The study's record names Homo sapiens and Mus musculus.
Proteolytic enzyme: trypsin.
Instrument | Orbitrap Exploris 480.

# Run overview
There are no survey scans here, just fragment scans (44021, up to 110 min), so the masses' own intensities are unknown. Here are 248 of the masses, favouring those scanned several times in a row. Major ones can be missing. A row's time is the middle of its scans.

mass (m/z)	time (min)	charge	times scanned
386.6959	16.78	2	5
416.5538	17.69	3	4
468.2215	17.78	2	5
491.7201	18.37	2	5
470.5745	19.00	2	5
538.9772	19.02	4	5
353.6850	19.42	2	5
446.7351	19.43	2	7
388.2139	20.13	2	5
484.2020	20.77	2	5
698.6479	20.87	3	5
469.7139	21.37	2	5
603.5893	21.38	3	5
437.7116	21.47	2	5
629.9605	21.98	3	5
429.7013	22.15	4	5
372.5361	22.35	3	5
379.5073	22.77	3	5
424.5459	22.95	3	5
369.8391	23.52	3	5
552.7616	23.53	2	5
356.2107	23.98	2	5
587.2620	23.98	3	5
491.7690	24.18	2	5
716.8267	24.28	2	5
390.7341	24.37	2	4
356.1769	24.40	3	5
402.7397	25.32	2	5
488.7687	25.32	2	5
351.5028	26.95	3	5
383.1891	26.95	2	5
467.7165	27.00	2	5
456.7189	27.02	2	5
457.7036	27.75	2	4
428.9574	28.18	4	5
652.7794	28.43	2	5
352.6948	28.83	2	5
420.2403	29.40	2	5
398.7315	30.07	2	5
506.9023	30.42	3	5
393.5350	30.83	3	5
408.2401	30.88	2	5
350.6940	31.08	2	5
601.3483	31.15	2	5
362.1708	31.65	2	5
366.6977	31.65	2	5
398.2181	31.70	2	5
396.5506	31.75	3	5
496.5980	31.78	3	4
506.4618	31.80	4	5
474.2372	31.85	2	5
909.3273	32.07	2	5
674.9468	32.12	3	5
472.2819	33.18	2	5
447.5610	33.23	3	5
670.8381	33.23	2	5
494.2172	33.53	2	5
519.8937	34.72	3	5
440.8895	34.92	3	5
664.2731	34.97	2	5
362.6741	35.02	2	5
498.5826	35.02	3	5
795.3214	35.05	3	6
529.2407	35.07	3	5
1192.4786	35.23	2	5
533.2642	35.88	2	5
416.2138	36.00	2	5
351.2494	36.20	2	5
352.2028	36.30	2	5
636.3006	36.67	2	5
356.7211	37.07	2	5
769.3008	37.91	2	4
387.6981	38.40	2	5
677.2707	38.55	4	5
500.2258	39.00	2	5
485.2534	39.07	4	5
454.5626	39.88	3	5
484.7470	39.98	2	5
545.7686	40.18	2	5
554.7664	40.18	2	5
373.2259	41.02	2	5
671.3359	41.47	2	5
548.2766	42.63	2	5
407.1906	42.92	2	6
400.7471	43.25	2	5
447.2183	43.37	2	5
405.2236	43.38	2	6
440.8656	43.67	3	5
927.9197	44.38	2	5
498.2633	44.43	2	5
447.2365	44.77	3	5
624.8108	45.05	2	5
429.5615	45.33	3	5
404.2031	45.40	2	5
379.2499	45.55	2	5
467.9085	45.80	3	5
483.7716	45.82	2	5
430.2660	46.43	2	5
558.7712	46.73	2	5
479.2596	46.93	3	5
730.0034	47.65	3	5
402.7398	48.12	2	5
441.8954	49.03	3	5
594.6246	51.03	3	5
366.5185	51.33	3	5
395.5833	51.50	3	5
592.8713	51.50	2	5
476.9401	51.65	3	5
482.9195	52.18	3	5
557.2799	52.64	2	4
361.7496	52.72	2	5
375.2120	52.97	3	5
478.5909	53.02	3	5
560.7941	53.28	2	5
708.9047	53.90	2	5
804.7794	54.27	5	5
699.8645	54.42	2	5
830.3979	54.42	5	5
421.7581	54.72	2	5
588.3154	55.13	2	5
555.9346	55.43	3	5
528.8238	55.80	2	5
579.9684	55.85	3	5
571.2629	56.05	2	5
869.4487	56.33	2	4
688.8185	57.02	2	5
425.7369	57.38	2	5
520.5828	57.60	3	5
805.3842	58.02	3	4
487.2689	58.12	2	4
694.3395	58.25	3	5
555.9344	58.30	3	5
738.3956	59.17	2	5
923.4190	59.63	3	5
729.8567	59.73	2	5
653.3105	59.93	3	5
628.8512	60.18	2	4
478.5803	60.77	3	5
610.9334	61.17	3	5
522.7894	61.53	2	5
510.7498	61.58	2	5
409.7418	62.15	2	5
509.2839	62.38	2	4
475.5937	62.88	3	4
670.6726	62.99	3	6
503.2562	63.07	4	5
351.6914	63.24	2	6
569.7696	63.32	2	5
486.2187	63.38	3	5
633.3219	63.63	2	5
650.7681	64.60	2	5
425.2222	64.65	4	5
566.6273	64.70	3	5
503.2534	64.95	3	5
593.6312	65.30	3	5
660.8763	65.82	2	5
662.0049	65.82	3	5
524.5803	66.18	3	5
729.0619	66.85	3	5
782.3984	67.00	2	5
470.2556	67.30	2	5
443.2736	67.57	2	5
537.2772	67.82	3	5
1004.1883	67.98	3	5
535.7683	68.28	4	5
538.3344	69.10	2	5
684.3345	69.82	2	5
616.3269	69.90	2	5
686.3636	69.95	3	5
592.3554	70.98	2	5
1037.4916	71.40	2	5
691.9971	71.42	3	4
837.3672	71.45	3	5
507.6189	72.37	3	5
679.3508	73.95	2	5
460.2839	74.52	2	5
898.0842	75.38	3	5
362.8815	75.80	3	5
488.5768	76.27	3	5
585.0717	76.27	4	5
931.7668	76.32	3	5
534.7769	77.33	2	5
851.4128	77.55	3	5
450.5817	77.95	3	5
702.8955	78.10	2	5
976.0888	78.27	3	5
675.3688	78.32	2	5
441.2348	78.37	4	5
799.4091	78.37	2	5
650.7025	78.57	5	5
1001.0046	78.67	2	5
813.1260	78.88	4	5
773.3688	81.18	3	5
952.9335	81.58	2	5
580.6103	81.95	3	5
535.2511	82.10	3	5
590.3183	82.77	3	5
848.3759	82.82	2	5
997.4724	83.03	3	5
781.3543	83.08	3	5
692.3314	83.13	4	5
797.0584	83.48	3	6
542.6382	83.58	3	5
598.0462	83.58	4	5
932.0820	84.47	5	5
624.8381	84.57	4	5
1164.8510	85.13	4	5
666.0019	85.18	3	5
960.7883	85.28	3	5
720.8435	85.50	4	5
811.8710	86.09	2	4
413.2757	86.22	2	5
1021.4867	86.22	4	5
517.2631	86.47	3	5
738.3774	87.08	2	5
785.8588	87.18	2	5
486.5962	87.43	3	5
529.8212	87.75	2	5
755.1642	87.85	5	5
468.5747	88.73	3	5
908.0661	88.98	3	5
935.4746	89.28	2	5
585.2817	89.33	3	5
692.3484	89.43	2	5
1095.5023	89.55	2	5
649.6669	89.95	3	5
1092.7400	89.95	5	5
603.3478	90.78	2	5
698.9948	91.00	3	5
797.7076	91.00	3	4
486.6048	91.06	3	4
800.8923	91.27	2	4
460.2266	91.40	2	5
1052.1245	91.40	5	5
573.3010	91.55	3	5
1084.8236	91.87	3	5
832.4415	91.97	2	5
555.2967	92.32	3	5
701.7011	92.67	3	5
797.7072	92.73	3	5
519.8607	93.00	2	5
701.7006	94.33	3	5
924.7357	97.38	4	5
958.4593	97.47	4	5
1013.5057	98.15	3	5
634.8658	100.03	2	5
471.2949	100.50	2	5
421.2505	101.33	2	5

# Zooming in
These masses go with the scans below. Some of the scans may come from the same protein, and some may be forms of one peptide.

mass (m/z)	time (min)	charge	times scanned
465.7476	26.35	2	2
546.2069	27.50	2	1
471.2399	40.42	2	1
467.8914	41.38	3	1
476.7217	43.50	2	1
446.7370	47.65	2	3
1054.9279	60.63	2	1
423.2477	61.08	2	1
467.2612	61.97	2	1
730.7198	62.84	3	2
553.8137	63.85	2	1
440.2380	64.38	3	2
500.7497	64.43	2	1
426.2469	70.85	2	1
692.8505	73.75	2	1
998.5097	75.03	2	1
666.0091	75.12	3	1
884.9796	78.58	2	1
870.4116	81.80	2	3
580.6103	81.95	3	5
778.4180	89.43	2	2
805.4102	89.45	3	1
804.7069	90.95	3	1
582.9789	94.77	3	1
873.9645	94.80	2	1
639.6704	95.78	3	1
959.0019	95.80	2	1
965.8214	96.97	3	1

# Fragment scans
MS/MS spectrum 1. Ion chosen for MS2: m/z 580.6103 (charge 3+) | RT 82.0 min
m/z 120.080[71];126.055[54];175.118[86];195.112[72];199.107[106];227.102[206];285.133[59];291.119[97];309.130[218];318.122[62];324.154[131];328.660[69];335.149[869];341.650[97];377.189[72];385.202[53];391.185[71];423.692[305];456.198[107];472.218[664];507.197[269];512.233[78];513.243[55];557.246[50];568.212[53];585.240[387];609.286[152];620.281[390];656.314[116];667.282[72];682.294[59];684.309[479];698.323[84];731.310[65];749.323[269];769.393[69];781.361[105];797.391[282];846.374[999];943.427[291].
Matches: {"GNHFEVLPPELGDC[+57.0215]R": "99%"}
Fragment matches: 175.12 is y1; 335.15 is y2; 507.20 is y4; 620.28 is y5; 749.32 is y6; 846.37 is y7; 423.69 is y7(2+); 943.43 is y8; 472.22 is y8(2+); 309.13 is b3; 456.20 is b4; 585.24 is b5; 684.31 is b6; 797.39 is b7; 318.12 is y2-NH3; 731.31 is y6-H2O; 291.12 is b3-H2O; 568.21 is b5-NH3; 667.28 is b6-NH3; 557.25 is a5; 656.31 is a6; 769.39 is a7; 195.11 is int. PP; 199.11 is int. PE-CO; 227.10 is int. PE; 285.13 is int. HF; 324.15 is int. PPE; 512.23 is int. PELGD; 513.24 is int. HFEV; 609.29 is int. PPELGD; 120.08 is immonium F

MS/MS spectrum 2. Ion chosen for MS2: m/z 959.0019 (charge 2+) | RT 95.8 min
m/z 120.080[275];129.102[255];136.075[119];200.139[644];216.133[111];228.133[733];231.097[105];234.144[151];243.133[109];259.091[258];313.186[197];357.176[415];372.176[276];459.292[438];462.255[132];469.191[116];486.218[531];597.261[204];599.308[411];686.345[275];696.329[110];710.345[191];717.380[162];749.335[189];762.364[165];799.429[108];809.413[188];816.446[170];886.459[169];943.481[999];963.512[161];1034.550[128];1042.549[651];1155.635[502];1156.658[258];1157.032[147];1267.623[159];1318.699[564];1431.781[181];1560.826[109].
Matches: {"NLEELYLVGSLSHDISK": "99%"}
Fragment matches: 234.14 is y2; 462.26 is y4; 686.35 is y6; 799.43 is y7; 886.46 is y8; 943.48 is y9; 1042.55 is y10; 1155.64 is y11; 1431.78 is y13; 1560.83 is y14; 228.13 is b2; 357.18 is b3; 486.22 is b4; 599.31 is b5; 762.36 is b6; 129.10 is y1-H2O; 216.13 is y2-H2O; 469.19 is b4-NH3; 200.14 is a2; 231.10 is int. EE-CO; 243.13 is int. LE; 259.09 is int. EE; 372.18 is int. LEE; 136.08 is immonium Y
Probably co-isolated: NGSFWRPPPLNPYLHGMSEEQETEAFVEEPSKK, charge 4, m/z 958.46; its peaks: 459.29 is y4; 717.38 is y6; 816.45 is y7; 963.51 is y8; 1034.55 is y9

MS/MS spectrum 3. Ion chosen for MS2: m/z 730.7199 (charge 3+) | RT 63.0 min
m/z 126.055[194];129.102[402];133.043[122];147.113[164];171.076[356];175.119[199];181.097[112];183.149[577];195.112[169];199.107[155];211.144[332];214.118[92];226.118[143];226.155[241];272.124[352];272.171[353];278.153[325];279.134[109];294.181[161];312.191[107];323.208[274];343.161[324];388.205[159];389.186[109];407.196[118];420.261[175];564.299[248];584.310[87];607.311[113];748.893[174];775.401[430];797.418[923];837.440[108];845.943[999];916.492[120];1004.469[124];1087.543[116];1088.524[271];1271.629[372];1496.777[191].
Matches: {"STTPLPPPKPSPTNPATVEMK": "99%"}
Fragment matches: 147.11 is y1; 278.15 is y2; 407.20 is y3; 607.31 is y5; 775.40 is y7; 388.21 is y7(2+); 1087.54 is y10; 1271.63 is y12; 1496.78 is y14; 748.89 is y14(2+); 797.42 is y15(2+); 845.94 is y16(2+); 129.10 is y1-H2O; 389.19 is y3-H2O; 171.08 is b2-H2O; 272.12 is b3-H2O; 181.10 is int. TP-H2O; 183.15 is int. PL-CO; 195.11 is int. PP; 199.11 is int. TP; 211.14 is int. PL; 226.16 is int. PK; 294.18 is int. TPL-H2O; 312.19 is int. TPL; 323.21 is int. PPK; 420.26 is int. PPPK

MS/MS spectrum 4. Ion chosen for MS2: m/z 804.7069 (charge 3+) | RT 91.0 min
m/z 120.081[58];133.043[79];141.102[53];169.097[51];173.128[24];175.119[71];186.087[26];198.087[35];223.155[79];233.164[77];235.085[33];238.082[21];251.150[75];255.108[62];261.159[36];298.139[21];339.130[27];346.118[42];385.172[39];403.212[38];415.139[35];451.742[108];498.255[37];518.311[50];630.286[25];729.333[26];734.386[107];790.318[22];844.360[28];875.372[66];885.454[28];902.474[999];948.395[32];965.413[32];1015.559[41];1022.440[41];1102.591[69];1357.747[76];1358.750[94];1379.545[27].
Matches: {"LFGNSGAC[+57.0215]SAC[+57.0215]GQSIPASELVMR": "90%"}
Fragment matches: 175.12 is y1; 518.31 is y4; 734.39 is y6; 403.21 is y7(2+); 902.47 is y8; 451.74 is y8(2+); 1015.56 is y9; 1102.59 is y10; 261.16 is b2; 965.41 is b10; 885.45 is y8-NH3; 630.29 is b7-NH3; 790.32 is b8-NH3; 948.40 is b10-NH3; 1379.55 is b14-H2O; 233.16 is a2; 141.10 is int. PA-CO; 169.10 is int. PA; 186.09 is int. GQ; 346.12 is int. C[+57.0215]GQ; 385.17 is int. PASE; 498.26 is int. PASEL; 120.08 is immonium F; 133.04 is immonium C(cam)

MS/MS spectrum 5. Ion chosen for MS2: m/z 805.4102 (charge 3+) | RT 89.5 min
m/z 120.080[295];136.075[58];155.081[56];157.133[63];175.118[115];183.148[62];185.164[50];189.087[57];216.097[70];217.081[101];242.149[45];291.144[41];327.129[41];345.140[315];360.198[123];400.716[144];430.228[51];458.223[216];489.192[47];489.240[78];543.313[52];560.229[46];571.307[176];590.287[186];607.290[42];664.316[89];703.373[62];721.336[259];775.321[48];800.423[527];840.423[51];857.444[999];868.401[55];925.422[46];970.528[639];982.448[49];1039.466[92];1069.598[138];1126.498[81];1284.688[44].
Matches: {"SEQLLSTQGDASQVIGPLTEGQR": "99%"}
Fragment matches: 175.12 is y1; 360.20 is y3; 489.24 is y4; 590.29 is y5; 703.37 is y6; 800.42 is y7; 400.72 is y7(2+); 857.44 is y8; 970.53 is y9; 1069.60 is y10; 1284.69 is y12; 217.08 is b2; 345.14 is b3; 458.22 is b4; 571.31 is b5; 840.42 is y8-NH3; 327.13 is b3-H2O; 189.09 is a2; 430.23 is a4; 543.31 is a5; 155.08 is int. GP; 216.10 is int. SQ; 242.15 is int. QL

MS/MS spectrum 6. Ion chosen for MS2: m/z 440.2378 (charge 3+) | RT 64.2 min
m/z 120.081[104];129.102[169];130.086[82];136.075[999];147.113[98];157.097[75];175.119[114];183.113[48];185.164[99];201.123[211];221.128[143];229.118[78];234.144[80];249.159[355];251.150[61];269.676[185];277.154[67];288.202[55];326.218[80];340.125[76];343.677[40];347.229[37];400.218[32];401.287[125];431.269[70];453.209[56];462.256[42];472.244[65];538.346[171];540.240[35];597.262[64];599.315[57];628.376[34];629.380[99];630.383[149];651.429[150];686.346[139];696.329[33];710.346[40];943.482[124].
Against scan 2, this peptide measures about 598.30 Da lighter. Recurring here: that scan's y2, y4, y6 and y9.
Matches: {"YLVGSLSHDISK": "99%"}
Fragment matches: 147.11 is y1; 234.14 is y2; 347.23 is y3; 462.26 is y4; 599.32 is y5; 686.35 is y6; 343.68 is y6(2+); 400.22 is y7(2+); 943.48 is y9; 472.24 is y9(2+); 277.15 is b2; 129.10 is y1-H2O; 130.09 is y1-NH3; 249.16 is a2; 157.10 is int. VG; 183.11 is int. SL-H2O; 201.12 is int. SL; 229.12 is int. DI; 340.13 is int. SHD; 453.21 is int. LSHD; 136.08 is immonium Y

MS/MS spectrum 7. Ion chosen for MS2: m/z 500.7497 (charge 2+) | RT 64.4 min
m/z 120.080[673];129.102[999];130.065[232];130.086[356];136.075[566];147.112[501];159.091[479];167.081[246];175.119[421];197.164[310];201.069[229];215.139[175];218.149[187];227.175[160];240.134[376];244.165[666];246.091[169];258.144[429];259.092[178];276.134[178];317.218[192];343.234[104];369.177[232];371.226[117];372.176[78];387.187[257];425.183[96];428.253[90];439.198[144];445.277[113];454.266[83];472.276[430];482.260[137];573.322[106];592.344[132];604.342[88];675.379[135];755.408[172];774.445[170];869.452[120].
Matches: {"MNYFQVAK": "99%"}
Fragment matches: 147.11 is y1; 218.15 is y2; 317.22 is y3; 445.28 is y4; 592.34 is y5; 755.41 is y6; 869.45 is y7; 246.09 is b2; 129.10 is y1-H2O; 130.09 is y1-NH3; 428.25 is y4-NH3; 425.18 is int. NYF; 439.20 is int. YFQ; 120.08 is immonium F; 136.08 is immonium Y

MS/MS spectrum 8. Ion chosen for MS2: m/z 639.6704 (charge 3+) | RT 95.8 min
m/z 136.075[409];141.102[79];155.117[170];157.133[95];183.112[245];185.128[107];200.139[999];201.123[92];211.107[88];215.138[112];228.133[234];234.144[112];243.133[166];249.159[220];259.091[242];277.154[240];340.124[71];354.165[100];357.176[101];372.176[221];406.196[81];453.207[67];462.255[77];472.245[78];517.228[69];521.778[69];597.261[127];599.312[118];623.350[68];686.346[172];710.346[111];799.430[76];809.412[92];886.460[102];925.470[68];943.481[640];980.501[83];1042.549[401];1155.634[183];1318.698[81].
Same neutral mass as scan 2, at another charge and at about the same time. The peaks in common include scan 2's y2, y4, y6, y7, y8, y9, y10 and y11.
Matches: {"NLEELYLVGSLSHDISK": "99%"}
Fragment matches: 234.14 is y2; 462.26 is y4; 686.35 is y6; 799.43 is y7; 886.46 is y8; 943.48 is y9; 472.25 is y9(2+); 1042.55 is y10; 521.78 is y10(2+); 1155.63 is y11; 228.13 is b2; 357.18 is b3; 925.47 is y9-H2O; 211.11 is b2-NH3; 200.14 is a2; 183.11 is int. SL-H2O; 201.12 is int. SL; 215.14 is int. LE-CO; 243.13 is int. LE; 249.16 is int. LY-CO; 259.09 is int. EE; 277.15 is int. LY; 340.12 is int. SHD; 354.17 is int. LEE-H2O; 372.18 is int. LEE; 406.20 is int. ELY; 453.21 is int. LSHD; 136.08 is immonium Y

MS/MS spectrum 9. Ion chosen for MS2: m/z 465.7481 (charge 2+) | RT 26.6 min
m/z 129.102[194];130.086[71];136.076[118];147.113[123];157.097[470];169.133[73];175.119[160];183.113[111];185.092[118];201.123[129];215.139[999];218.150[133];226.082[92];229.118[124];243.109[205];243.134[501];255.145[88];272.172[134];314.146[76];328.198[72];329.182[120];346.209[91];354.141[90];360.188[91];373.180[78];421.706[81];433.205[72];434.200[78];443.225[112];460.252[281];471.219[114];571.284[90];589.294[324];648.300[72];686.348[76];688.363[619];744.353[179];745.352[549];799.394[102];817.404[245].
Matches: {"LEVENQAK": "99%"}
Fragment matches: 147.11 is y1; 218.15 is y2; 346.21 is y3; 460.25 is y4; 589.29 is y5; 688.36 is y6; 817.40 is y7; 243.13 is b2; 129.10 is y1-H2O; 130.09 is y1-NH3; 201.12 is y2-NH3; 328.20 is y3-H2O; 329.18 is y3-NH3; 443.23 is y4-NH3; 571.28 is y5-H2O; 799.39 is y7-H2O; 215.14 is a2; 229.12 is int. EV; 243.11 is int. NQ; 314.15 is int. NQA; 471.22 is int. VENQ

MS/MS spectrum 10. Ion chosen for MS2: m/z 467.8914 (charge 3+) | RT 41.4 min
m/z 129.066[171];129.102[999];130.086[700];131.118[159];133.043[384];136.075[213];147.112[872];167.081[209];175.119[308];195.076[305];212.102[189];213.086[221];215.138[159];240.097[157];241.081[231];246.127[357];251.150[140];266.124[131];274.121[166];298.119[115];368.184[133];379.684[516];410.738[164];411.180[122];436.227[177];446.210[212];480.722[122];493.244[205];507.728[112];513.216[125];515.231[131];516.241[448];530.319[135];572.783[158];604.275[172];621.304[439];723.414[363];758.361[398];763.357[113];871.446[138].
Matches: {"QELC[+57.0215]LHQC[+57.0215]SVK": "99%"}
Fragment matches: 147.11 is y1; 493.24 is y4; 621.30 is y5; 758.36 is y6; 379.68 is y6(2+); 871.45 is y7; 436.23 is y7(2+); 516.24 is y8(2+); 572.78 is y9(2+); 129.10 is y1-H2O; 130.09 is y1-NH3; 604.28 is y5-NH3; 507.73 is y8-NH3(2+); 240.10 is b2-H2O; 241.08 is b2-NH3; 513.22 is b4-H2O; 763.36 is b6-H2O; 446.21 is b7-H2O(2+); 246.13 is int. LC[+57.0215]-CO; 251.15 is int. LH; 266.12 is int. HQ; 274.12 is int. LC[+57.0215]; 411.18 is int. C[+57.0215]LH; 133.04 is immonium C(cam)

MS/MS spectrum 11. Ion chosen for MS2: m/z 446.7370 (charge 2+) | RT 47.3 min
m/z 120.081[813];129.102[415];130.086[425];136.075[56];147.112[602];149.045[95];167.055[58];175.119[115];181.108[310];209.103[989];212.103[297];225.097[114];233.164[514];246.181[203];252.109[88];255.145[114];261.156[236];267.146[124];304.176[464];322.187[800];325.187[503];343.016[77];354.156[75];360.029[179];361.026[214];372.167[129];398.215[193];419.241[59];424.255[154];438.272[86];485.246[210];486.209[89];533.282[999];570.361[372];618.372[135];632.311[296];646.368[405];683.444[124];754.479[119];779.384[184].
Matches: {"LFFSHNK": "99%"}
Fragment matches: 147.11 is y1; 398.22 is y3; 485.25 is y4; 779.38 is y6; 261.16 is b2; 632.31 is b5; 129.10 is y1-H2O; 130.09 is y1-NH3; 233.16 is a2; 354.16 is int. FSH-H2O; 372.17 is int. FSH; 486.21 is int. FSHN; 120.08 is immonium F
Probably co-isolated: HAIPNLVK, charge 2, m/z 446.27; its peaks: 209.10 is b2; 246.18 is y2; 322.19 is b3; 419.24 is b4; 533.28 is b5; 570.36 is y5; 646.37 is b6; 683.44 is y6; 754.48 is y7

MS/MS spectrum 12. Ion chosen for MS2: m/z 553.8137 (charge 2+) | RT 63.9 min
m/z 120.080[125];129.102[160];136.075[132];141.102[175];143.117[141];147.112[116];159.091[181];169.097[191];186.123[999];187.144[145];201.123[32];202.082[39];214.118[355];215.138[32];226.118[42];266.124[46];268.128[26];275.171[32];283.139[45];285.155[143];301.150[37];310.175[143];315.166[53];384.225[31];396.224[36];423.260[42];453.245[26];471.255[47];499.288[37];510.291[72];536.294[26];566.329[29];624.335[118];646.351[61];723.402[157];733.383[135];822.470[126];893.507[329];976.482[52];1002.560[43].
Matches: {"NVAVVNSLYK": "99%"}
Fragment matches: 147.11 is y1; 310.18 is y2; 423.26 is y3; 510.29 is y4; 624.34 is y5; 723.40 is y6; 822.47 is y7; 893.51 is y8; 214.12 is b2; 285.16 is b3; 384.23 is b4; 129.10 is y1-H2O; 268.13 is b3-NH3; 186.12 is a2; 201.12 is int. SL; 202.08 is int. NS; 283.14 is int. VNS-H2O; 301.15 is int. VNS; 315.17 is int. NSL; 136.08 is immonium Y
Probably co-isolated: MGWSGSGGLGAK, charge 2, m/z 554.26; its peaks: 275.17 is y3; 646.35 is y8; 733.38 is y9; 976.48 is y11

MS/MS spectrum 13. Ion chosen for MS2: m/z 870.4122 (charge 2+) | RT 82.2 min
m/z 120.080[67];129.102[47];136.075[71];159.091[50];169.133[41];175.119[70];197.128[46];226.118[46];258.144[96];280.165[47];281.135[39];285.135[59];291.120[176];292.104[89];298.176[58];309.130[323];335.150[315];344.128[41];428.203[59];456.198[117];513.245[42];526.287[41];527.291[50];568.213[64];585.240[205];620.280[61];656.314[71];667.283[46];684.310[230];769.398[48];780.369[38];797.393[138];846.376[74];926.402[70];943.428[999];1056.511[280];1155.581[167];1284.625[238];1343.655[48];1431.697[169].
The same neutral mass as scan 1, at another charge and at about the same time. Shared peaks include scan 1's b5, b6, b7, y1, y2, y5, y7 and y8.
Matches: {"GNHFEVLPPELGDC[+57.0215]R": "99%"}
Fragment matches: 175.12 is y1; 335.15 is y2; 620.28 is y5; 846.38 is y7; 943.43 is y8; 1056.51 is y9; 1155.58 is y10; 1284.63 is y11; 1431.70 is y12; 309.13 is b3; 456.20 is b4; 585.24 is b5; 684.31 is b6; 797.39 is b7; 926.40 is y8-NH3; 291.12 is b3-H2O; 292.10 is b3-NH3; 568.21 is b5-NH3; 667.28 is b6-NH3; 780.37 is b7-NH3; 281.14 is a3; 428.20 is a4; 656.31 is a6; 769.40 is a7; 285.14 is int. HF; 513.25 is int. HFEV; 120.08 is immonium F

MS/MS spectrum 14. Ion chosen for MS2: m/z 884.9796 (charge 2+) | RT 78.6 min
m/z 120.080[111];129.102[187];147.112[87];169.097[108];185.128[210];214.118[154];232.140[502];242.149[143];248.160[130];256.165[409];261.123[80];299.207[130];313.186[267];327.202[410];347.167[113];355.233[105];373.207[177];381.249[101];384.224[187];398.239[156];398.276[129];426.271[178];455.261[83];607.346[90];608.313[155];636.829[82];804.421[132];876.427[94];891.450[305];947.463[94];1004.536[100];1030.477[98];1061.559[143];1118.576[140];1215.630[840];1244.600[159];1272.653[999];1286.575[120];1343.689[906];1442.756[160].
Matches: {"LAAAVAGPGGLSGSTLVDGR": "99%"}
Fragment matches: 232.14 is y2; 347.17 is y3; 804.42 is y8; 891.45 is y9; 1004.54 is y10; 1061.56 is y11; 1118.58 is y12; 1215.63 is y13; 608.31 is y13(2+); 1272.65 is y14; 636.83 is y14(2+); 1343.69 is y15; 1442.76 is y16; 185.13 is b2; 256.17 is b3; 327.20 is b4; 426.27 is b5; 299.21 is a4; 398.28 is a5; 214.12 is int. AAA; 242.15 is int. AAV; 313.19 is int. AAAV
Probably co-isolated: GVSEAAVLKPSEELPAEATSSVEPEK, charge 3, m/z 885.45; its peaks: 147.11 is y1; 373.21 is y3; 876.43 is y8; 947.46 is y9; 1244.60 is y12

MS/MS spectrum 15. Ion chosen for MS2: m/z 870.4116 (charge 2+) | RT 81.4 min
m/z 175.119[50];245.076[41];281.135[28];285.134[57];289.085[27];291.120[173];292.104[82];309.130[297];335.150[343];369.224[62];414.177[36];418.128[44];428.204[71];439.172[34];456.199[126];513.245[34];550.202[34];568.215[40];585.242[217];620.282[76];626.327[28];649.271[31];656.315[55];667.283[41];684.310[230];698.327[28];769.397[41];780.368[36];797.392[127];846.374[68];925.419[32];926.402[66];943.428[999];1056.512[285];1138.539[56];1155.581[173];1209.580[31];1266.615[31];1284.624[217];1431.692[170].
The same neutral mass as scan 1, at another charge. Shared peaks include that scan's b5, b6, b7, y1, y2, y5, y7 and y8.
Matches: {"GNHFEVLPPELGDC[+57.0215]R": "98%"}
Fragment matches: 175.12 is y1; 335.15 is y2; 620.28 is y5; 846.37 is y7; 943.43 is y8; 1056.51 is y9; 1155.58 is y10; 1284.62 is y11; 1431.69 is y12; 309.13 is b3; 456.20 is b4; 585.24 is b5; 684.31 is b6; 797.39 is b7; 925.42 is y8-H2O; 926.40 is y8-NH3; 1266.62 is y11-H2O; 291.12 is b3-H2O; 292.10 is b3-NH3; 439.17 is b4-NH3; 568.22 is b5-NH3; 667.28 is b6-NH3; 780.37 is b7-NH3; 281.14 is a3; 428.20 is a4; 656.32 is a6; 769.40 is a7; 285.13 is int. HF; 414.18 is int. HFE; 513.25 is int. HFEV

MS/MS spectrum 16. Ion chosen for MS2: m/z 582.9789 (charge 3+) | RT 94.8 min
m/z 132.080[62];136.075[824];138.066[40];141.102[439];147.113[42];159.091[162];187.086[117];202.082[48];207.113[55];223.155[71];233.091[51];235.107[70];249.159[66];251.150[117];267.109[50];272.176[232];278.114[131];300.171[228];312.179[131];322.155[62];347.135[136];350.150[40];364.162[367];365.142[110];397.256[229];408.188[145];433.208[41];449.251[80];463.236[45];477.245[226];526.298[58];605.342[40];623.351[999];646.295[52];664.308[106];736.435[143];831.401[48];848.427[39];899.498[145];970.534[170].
Matches: {"LWYNSIAYIPEHIK": "99%"}
Fragment matches: 147.11 is y1; 397.26 is y3; 526.30 is y4; 623.35 is y5; 312.18 is y5(2+); 736.44 is y6; 899.50 is y7; 970.53 is y8; 300.17 is b2; 463.24 is b3; 664.31 is b5; 848.43 is b7; 605.34 is y5-H2O; 646.30 is b5-H2O; 831.40 is b7-NH3; 272.18 is a2; 202.08 is int. NS; 207.11 is int. AY-CO; 223.16 is int. HI-CO; 235.11 is int. AY; 251.15 is int. HI; 267.11 is int. EH; 278.11 is int. YN; 322.16 is int. WY-CO; 350.15 is int. WY; 364.16 is int. PEH; 477.25 is int. IPEH; 136.08 is immonium Y; 159.09 is immonium W

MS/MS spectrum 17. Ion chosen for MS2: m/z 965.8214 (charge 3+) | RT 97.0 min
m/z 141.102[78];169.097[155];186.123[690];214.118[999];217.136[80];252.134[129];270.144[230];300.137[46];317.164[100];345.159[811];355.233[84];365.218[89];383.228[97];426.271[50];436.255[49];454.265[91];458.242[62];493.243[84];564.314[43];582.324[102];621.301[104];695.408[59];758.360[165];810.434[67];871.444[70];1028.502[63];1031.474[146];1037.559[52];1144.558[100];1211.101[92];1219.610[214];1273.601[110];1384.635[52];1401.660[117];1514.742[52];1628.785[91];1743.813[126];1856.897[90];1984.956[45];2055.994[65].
Compared with scan 10, this peptide measures about 1493.79 Da heavier. The peaks in common include that scan's y4, y5, y6 and y7.
Matches: {"NVMIPATIAQLDNLQELC[+57.0215]LHQC[+57.0215]SVK": "99%"}
Fragment matches: 493.24 is y4; 621.30 is y5; 758.36 is y6; 871.44 is y7; 1031.47 is y8; 1144.56 is y9; 1273.60 is y10; 1401.66 is y11; 1514.74 is y12; 1628.79 is y13; 1743.81 is y14; 1856.90 is y15; 1984.96 is y16; 2055.99 is y17; 1028.50 is y17(2+); 1219.61 is y21(2+); 214.12 is b2; 345.16 is b3; 458.24 is b4; 1384.64 is y11-NH3; 1211.10 is y21-NH3(2+); 186.12 is a2; 317.16 is a3; 141.10 is int. PA-CO; 169.10 is int. PA; 252.13 is int. PAT-H2O; 270.14 is int. PAT; 383.23 is int. IPAT; 426.27 is int. IAQL; 454.27 is int. PATIA; 582.32 is int. PATIAQ

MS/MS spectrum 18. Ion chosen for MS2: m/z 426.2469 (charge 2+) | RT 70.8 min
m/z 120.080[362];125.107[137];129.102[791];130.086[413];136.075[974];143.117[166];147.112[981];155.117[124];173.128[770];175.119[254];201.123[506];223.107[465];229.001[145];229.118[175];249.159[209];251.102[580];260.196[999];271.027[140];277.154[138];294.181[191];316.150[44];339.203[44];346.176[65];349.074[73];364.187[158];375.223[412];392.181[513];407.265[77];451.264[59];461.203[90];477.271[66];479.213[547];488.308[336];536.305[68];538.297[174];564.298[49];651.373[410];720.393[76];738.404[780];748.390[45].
Matches: {"LSYLDIK": "99%"}
Fragment matches: 147.11 is y1; 260.20 is y2; 375.22 is y3; 488.31 is y4; 651.37 is y5; 738.40 is y6; 201.12 is b2; 364.19 is b3; 477.27 is b4; 129.10 is y1-H2O; 130.09 is y1-NH3; 720.39 is y6-H2O; 346.18 is b3-H2O; 173.13 is a2; 223.11 is int. SY-CO; 229.12 is int. LD; 249.16 is int. YL-CO; 251.10 is int. SY; 277.15 is int. YL; 392.18 is int. YLD; 479.21 is int. SYLD; 136.08 is immonium Y

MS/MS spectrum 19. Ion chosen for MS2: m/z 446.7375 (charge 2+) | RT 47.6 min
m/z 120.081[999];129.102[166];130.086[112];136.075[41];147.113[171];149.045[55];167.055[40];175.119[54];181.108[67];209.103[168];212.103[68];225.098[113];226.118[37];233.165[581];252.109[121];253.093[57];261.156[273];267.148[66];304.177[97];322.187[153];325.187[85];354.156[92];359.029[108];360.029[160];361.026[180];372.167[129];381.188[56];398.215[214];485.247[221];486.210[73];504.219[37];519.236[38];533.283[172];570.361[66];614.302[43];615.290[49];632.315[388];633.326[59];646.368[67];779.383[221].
Same precursor as scan 11 and at about the same time. Shared peaks include scan 11's b2, b5, y1, y3, y4 and y6.
Matches: {"LFFSHNK": "99%"}
Fragment matches: 147.11 is y1; 398.22 is y3; 485.25 is y4; 779.38 is y6; 261.16 is b2; 632.32 is b5; 129.10 is y1-H2O; 130.09 is y1-NH3; 381.19 is y3-NH3; 615.29 is y5-NH3; 614.30 is b5-H2O; 233.17 is a2; 225.10 is int. SH; 252.11 is int. HN; 354.16 is int. FSH-H2O; 372.17 is int. FSH; 486.21 is int. FSHN; 519.24 is int. FFSH; 120.08 is immonium F
Probably co-isolated: HAIPNLVK, charge 2, m/z 446.27; its peaks: 209.10 is b2; 322.19 is b3; 533.28 is b5; 570.36 is y5; 646.37 is b6

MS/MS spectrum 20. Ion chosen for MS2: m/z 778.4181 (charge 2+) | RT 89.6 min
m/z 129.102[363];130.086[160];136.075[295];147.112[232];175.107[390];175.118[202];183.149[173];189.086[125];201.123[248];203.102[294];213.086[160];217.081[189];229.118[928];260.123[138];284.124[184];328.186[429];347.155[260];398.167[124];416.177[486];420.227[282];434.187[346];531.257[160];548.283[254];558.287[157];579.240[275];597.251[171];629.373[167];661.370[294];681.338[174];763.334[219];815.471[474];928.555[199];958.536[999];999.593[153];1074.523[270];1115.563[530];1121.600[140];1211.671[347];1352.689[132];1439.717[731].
Matches: {"VEVLPSHLFLC[+57.0215]NK": "90%"}
Fragment matches: 147.11 is y1; 681.34 is y5; 1115.56 is y9; 558.29 is y9(2+); 229.12 is b2; 328.19 is b3; 129.10 is y1-H2O; 130.09 is y1-NH3; 201.12 is a2

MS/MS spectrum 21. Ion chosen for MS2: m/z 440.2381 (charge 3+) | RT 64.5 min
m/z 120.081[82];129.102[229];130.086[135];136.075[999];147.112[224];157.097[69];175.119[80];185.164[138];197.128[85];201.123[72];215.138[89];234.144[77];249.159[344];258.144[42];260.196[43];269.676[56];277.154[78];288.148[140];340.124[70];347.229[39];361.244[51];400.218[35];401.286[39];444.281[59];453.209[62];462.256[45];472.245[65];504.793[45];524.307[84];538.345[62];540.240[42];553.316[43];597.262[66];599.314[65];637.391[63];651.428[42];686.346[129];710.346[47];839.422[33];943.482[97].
Same precursor as scan 6 and at about the same time. The peaks in common include that scan's y2, y3, y4, y5, y6, y7(2+), y9 and y9(2+).
Matches: {"YLVGSLSHDISK": "99%"}
Fragment matches: 147.11 is y1; 234.14 is y2; 347.23 is y3; 462.26 is y4; 599.31 is y5; 686.35 is y6; 400.22 is y7(2+); 943.48 is y9; 472.25 is y9(2+); 277.15 is b2; 129.10 is y1-H2O; 130.09 is y1-NH3; 249.16 is a2; 157.10 is int. VG; 201.12 is int. SL; 258.14 is int. GSL; 340.12 is int. SHD; 453.21 is int. LSHD; 136.08 is immonium Y

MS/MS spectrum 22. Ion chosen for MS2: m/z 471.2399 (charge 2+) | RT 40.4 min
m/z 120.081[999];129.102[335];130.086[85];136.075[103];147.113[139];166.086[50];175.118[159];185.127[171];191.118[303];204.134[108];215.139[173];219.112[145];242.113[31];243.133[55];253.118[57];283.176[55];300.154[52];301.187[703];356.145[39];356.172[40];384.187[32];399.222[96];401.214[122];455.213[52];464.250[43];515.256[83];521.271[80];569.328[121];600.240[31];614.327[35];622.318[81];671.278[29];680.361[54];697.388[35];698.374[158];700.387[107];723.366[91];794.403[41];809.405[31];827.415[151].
Matches: {"FATTGYPGK": "99%"}
Fragment matches: 147.11 is y1; 204.13 is y2; 301.19 is y3; 464.25 is y4; 521.27 is y5; 622.32 is y6; 723.37 is y7; 794.40 is y8; 219.11 is b2; 129.10 is y1-H2O; 130.09 is y1-NH3; 283.18 is y3-H2O; 191.12 is a2; 120.08 is immonium F; 136.08 is immonium Y

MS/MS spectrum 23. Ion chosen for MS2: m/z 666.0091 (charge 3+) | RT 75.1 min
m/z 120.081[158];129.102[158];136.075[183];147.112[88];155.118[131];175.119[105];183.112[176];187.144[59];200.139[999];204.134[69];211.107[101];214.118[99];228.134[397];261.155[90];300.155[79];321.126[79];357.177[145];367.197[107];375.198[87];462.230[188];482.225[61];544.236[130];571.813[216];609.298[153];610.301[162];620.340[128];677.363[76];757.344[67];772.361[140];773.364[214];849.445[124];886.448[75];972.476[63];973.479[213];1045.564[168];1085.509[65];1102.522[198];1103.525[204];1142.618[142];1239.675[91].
Matches: {"VNPGSSSQPPPVTAGSLSWK": "90%"}
Fragment matches: 147.11 is y1; 620.34 is y5; 677.36 is y6; 849.45 is y8; 1045.56 is y10; 1142.62 is y11; 571.81 is y11(2+); 1239.68 is y12; 214.12 is b2; 757.34 is b8; 129.10 is y1-H2O
Probably co-isolated: NLESLYFSNNK, charge 2, m/z 664.83; its peaks: 228.13 is b2; 261.16 is y2; 357.18 is b3; 375.20 is y3; 462.23 is y4; 609.30 is y5; 772.36 is y6; 972.48 is y8

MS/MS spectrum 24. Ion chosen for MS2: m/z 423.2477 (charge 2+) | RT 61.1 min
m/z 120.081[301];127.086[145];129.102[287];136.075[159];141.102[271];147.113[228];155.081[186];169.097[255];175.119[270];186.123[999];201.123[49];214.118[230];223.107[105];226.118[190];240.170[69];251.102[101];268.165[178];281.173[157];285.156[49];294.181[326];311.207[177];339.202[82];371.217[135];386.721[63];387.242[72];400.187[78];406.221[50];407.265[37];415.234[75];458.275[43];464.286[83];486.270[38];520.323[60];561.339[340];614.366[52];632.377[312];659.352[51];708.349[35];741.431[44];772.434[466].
Matches: {"NVAPGIFK": "99%"}
Fragment matches: 147.11 is y1; 294.18 is y2; 407.27 is y3; 464.29 is y4; 561.34 is y5; 281.17 is y5(2+); 632.38 is y6; 214.12 is b2; 285.16 is b3; 129.10 is y1-H2O; 186.12 is a2; 127.09 is int. PG-CO; 141.10 is int. AP-CO; 155.08 is int. PG; 169.10 is int. AP; 226.12 is int. APG; 268.17 is int. VAP; 339.20 is int. APGI; 415.23 is int. PGIF; 120.08 is immonium F

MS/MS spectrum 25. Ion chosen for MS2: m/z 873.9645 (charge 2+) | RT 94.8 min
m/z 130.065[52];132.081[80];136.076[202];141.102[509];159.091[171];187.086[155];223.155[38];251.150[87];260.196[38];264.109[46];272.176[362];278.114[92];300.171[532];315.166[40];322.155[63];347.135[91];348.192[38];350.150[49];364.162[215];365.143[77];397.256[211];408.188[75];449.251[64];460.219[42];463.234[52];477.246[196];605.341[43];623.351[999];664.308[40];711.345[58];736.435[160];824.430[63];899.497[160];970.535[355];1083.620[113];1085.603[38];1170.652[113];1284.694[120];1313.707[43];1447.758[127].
Same neutral mass as scan 16, in a different charge state and at about the same time. Shared peaks include that scan's b2, b3, b5, y3, y5, y6, y7 and y8.
Matches: {"LWYNSIAYIPEHIK": "99%"}
Fragment matches: 260.20 is y2; 397.26 is y3; 623.35 is y5; 736.44 is y6; 899.50 is y7; 970.54 is y8; 1083.62 is y9; 1170.65 is y10; 1284.69 is y11; 1447.76 is y12; 300.17 is b2; 463.23 is b3; 664.31 is b5; 605.34 is y5-H2O; 272.18 is a2; 223.16 is int. HI-CO; 251.15 is int. HI; 278.11 is int. YN; 315.17 is int. NSI; 322.16 is int. WY-CO; 347.14 is int. YNS-H2O; 348.19 is int. IAY; 350.15 is int. WY; 364.16 is int. PEH; 365.14 is int. YNS; 477.25 is int. IPEH; 136.08 is immonium Y; 159.09 is immonium W

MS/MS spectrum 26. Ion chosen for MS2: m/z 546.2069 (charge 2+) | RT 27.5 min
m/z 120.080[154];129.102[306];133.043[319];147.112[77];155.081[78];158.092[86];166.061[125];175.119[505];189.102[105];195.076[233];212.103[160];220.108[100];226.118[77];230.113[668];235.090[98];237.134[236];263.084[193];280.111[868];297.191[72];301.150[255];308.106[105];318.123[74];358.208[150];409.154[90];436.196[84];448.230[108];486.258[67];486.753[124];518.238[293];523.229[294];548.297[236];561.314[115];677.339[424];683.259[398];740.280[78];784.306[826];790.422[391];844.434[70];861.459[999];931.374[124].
Matches: {"C[+57.0215]FTC[+57.0215]STC[+57.0215]R": "99%"}
Fragment matches: 175.12 is y1; 436.20 is y3; 523.23 is y4; 683.26 is y5; 784.31 is y6; 931.37 is y7; 308.11 is b2; 409.15 is b3; 158.09 is y1-NH3; 318.12 is y2-NH3; 133.04 is a1; 280.11 is a2; 120.08 is immonium F

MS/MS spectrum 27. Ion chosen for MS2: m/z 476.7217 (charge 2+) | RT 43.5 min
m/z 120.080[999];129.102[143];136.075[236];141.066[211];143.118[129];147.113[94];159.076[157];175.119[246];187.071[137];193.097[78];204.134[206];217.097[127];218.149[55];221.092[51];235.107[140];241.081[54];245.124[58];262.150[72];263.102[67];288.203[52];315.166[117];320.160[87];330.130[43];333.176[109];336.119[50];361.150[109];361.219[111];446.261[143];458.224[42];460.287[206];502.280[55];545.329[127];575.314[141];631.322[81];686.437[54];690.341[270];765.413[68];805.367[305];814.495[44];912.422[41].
Matches: {"FDDDVVSR": "99%"}
Fragment matches: 175.12 is y1; 262.15 is y2; 361.22 is y3; 460.29 is y4; 575.31 is y5; 690.34 is y6; 805.37 is y7; 263.10 is b2; 245.12 is y2-NH3; 235.11 is a2; 330.13 is int. DDV; 120.08 is immonium F
Probably co-isolated: ADGYVLEGK, charge 2, m/z 476.24; its peaks: 147.11 is y1; 187.07 is b2; 204.13 is y2; 333.18 is y3; 446.26 is y4; 545.33 is y5; 765.41 is y7

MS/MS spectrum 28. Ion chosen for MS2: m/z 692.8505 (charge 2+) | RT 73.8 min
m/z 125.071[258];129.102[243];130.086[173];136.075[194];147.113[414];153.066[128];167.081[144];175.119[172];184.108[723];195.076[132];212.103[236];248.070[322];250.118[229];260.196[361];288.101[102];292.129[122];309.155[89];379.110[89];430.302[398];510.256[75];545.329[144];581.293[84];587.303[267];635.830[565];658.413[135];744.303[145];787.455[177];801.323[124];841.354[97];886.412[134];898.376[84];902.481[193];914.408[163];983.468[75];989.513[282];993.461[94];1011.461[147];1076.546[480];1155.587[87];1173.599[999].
Matches: {"NPPSSDELDGIIK": "99%"}
Fragment matches: 147.11 is y1; 260.20 is y2; 430.30 is y4; 545.33 is y5; 658.41 is y6; 787.46 is y7; 902.48 is y8; 989.51 is y9; 1076.55 is y10; 1173.60 is y11; 587.30 is y11(2+); 635.83 is y12(2+); 212.10 is b2; 309.16 is b3; 129.10 is y1-H2O; 130.09 is y1-NH3; 1155.59 is y11-H2O; 195.08 is b2-NH3; 292.13 is b3-NH3; 184.11 is a2

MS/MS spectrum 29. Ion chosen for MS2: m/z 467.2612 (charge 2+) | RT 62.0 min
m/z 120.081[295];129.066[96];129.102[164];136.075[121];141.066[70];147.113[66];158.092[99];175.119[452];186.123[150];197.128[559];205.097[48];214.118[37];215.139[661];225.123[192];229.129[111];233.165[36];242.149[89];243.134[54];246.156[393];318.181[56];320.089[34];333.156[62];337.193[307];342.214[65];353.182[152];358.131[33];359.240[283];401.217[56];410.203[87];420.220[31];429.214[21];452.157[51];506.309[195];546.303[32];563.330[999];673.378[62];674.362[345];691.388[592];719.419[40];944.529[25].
Matches: {"ELQGFIAR": "99%"}
Fragment matches: 175.12 is y1; 246.16 is y2; 359.24 is y3; 506.31 is y4; 563.33 is y5; 691.39 is y6; 243.13 is b2; 158.09 is y1-NH3; 229.13 is y2-NH3; 342.21 is y3-NH3; 546.30 is y5-NH3; 674.36 is y6-NH3; 225.12 is b2-H2O; 353.18 is b3-H2O; 410.20 is b4-H2O; 215.14 is a2; 205.10 is int. GF; 242.15 is int. LQ; 318.18 is int. GFI; 333.16 is int. QGF; 120.08 is immonium F

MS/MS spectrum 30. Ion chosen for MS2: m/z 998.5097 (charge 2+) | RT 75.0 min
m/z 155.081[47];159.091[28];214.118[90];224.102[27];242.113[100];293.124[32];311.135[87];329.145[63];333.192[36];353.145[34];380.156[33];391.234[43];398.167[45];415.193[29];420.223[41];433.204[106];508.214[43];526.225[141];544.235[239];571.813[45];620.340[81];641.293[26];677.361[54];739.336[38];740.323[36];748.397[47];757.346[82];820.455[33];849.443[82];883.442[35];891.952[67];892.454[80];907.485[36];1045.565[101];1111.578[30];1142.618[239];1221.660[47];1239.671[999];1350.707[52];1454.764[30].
The same neutral mass as scan 23, in a different charge state and at about the same time. Recurring here: scan 23's b8, y5, y6, y8, y10, y11, y11(2+) and y12.
Matches: {"VNPGSSSQPPPVTAGSLSWK": "99%"}
Fragment matches: 333.19 is y2; 420.22 is y3; 620.34 is y5; 677.36 is y6; 748.40 is y7; 849.44 is y8; 1045.57 is y10; 1142.62 is y11; 571.81 is y11(2+); 1239.67 is y12; 1454.76 is y14; 891.95 is y18(2+); 214.12 is b2; 757.35 is b8; 1221.66 is y12-H2O; 1350.71 is y13-NH3; 883.44 is y18-NH3(2+); 739.34 is b8-H2O; 740.32 is b8-NH3; 155.08 is int. PG; 224.10 is int. PGS-H2O; 242.11 is int. PGS; 329.15 is int. PGSS; 391.23 is int. PPPV; 544.24 is int. PGSSSQ; 159.09 is immonium W; 892.45 is y18(2+)+i

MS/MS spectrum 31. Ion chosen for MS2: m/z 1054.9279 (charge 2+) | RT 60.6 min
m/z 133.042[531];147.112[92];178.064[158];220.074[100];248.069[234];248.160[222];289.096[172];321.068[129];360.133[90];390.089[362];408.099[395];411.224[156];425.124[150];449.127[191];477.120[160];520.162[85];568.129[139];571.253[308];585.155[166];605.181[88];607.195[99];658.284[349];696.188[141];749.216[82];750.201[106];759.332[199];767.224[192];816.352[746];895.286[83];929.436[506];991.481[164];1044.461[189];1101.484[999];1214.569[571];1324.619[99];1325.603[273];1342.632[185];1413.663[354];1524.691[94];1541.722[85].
Matches: {"C[+57.0215]SC[+57.0215]C[+57.0215]QAQLGDIGTSC[+57.0215]YTK": "99%"}
Fragment matches: 147.11 is y1; 248.16 is y2; 411.22 is y3; 571.25 is y4; 658.28 is y5; 759.33 is y6; 816.35 is y7; 929.44 is y8; 1044.46 is y9; 1101.48 is y10; 1214.57 is y11; 1342.63 is y12; 1413.66 is y13; 1541.72 is y14; 248.07 is b2; 408.10 is b3; 568.13 is b4; 696.19 is b5; 767.22 is b6; 895.29 is b7; 1324.62 is y12-H2O; 1325.60 is y12-NH3; 1524.69 is y14-NH3; 390.09 is b3-H2O; 749.22 is b6-H2O; 750.20 is b6-NH3; 133.04 is a1; 220.07 is a2; 289.10 is int. C[+57.0215]Q; 321.07 is int. C[+57.0215]C[+57.0215]; 360.13 is int. C[+57.0215]QA; 449.13 is int. C[+57.0215]C[+57.0215]Q; 520.16 is int. C[+57.0215]C[+57.0215]QA

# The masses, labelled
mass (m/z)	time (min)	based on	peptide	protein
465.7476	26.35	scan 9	LEVENQAK	COG5
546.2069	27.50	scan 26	C[+57.0215]FTC[+57.0215]STC[+57.0215]R	LMO4
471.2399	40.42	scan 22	FATTGYPGK	NUP37
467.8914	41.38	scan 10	QELC[+57.0215]LHQC[+57.0215]SVK	Lrrc8c
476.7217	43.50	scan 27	FDDDVVSR	USP7
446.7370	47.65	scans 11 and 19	LFFSHNK	Lrrc8c
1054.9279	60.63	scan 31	C[+57.0215]SC[+57.0215]C[+57.0215]QAQLGDIGTSC[+57.0215]YTK	LMO4
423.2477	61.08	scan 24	NVAPGIFK	USP24
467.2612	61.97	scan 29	ELQGFIAR	COG5
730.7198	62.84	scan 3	STTPLPPPKPSPTNPATVEMK	Lrrc8c
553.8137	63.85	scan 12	NVAVVNSLYK	COG5
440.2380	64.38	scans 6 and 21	YLVGSLSHDISK	Lrrc8c
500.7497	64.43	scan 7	MNYFQVAK	USP7
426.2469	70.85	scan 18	LSYLDIK	Lrrc8c (or a close relative)
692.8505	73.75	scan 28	NPPSSDELDGIIK	COG5
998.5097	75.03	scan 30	VNPGSSSQPPPVTAGSLSWK	LMO4
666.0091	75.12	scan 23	VNPGSSSQPPPVTAGSLSWK	LMO4
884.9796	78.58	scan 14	LAAAVAGPGGLSGSTLVDGR	USP24
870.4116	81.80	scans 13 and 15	GNHFEVLPPELGDC[+57.0215]R	Lrrc8c
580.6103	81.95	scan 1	GNHFEVLPPELGDC[+57.0215]R	Lrrc8c
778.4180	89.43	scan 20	VEVLPSHLFLC[+57.0215]NK	Lrrc8c
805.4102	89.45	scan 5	SEQLLSTQGDASQVIGPLTEGQR	COG5
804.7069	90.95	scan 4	LFGNSGAC[+57.0215]SAC[+57.0215]GQSIPASELVMR	LMO4
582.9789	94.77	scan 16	LWYNSIAYIPEHIK	Lrrc8c
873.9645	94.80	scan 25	LWYNSIAYIPEHIK	Lrrc8c
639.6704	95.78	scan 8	NLEELYLVGSLSHDISK	Lrrc8c
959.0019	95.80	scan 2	NLEELYLVGSLSHDISK	Lrrc8c
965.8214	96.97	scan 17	NVMIPATIAQLDNLQELC[+57.0215]LHQC[+57.0215]SVK	Lrrc8c

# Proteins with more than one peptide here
- Scans 1, 2, 3, 6, 8, 10, 11, 13, 15, 16, 17, 18, 19, 20, 21 and 25: 10 peptides of Volume-regulated anion channel subunit LRRC8C (Lrrc8c, Q8R502, Mus musculus). These scans cover residues 77-97, 456-480, 515-531, 644-657, 665-684 and 754-775 of its 803 residues. 1 of the peptides could also come from a close relative.
- Scans 4, 23, 26, 30 and 31: 4 peptides of LIM domain transcription factor LMO4 (LMO4, P61968). These scans cover residues 2-21, 50-67, 80-102 and 112-119 of its 165 residues.
- Scans 5, 9, 12, 28 and 29: 5 peptides of Conserved oligomeric Golgi complex subunit 5 (COG5, Q9UP83). These scans cover residues 237-244, 507-519, 553-575, 577-586 and 667-674 of its 860 residues.
- Scans 7 and 27: 2 peptides of Ubiquitin carboxyl-terminal hydrolase 7 (USP7, Q93009). These scans cover residues 480-487 and 817-824 of its 1102 residues.
- Scans 14 and 24: 2 peptides of Ubiquitin carboxyl-terminal hydrolase 24 (USP24, Q9UPU5). These scans cover residues 682-701 and 2358-2365 of its 2620 residues.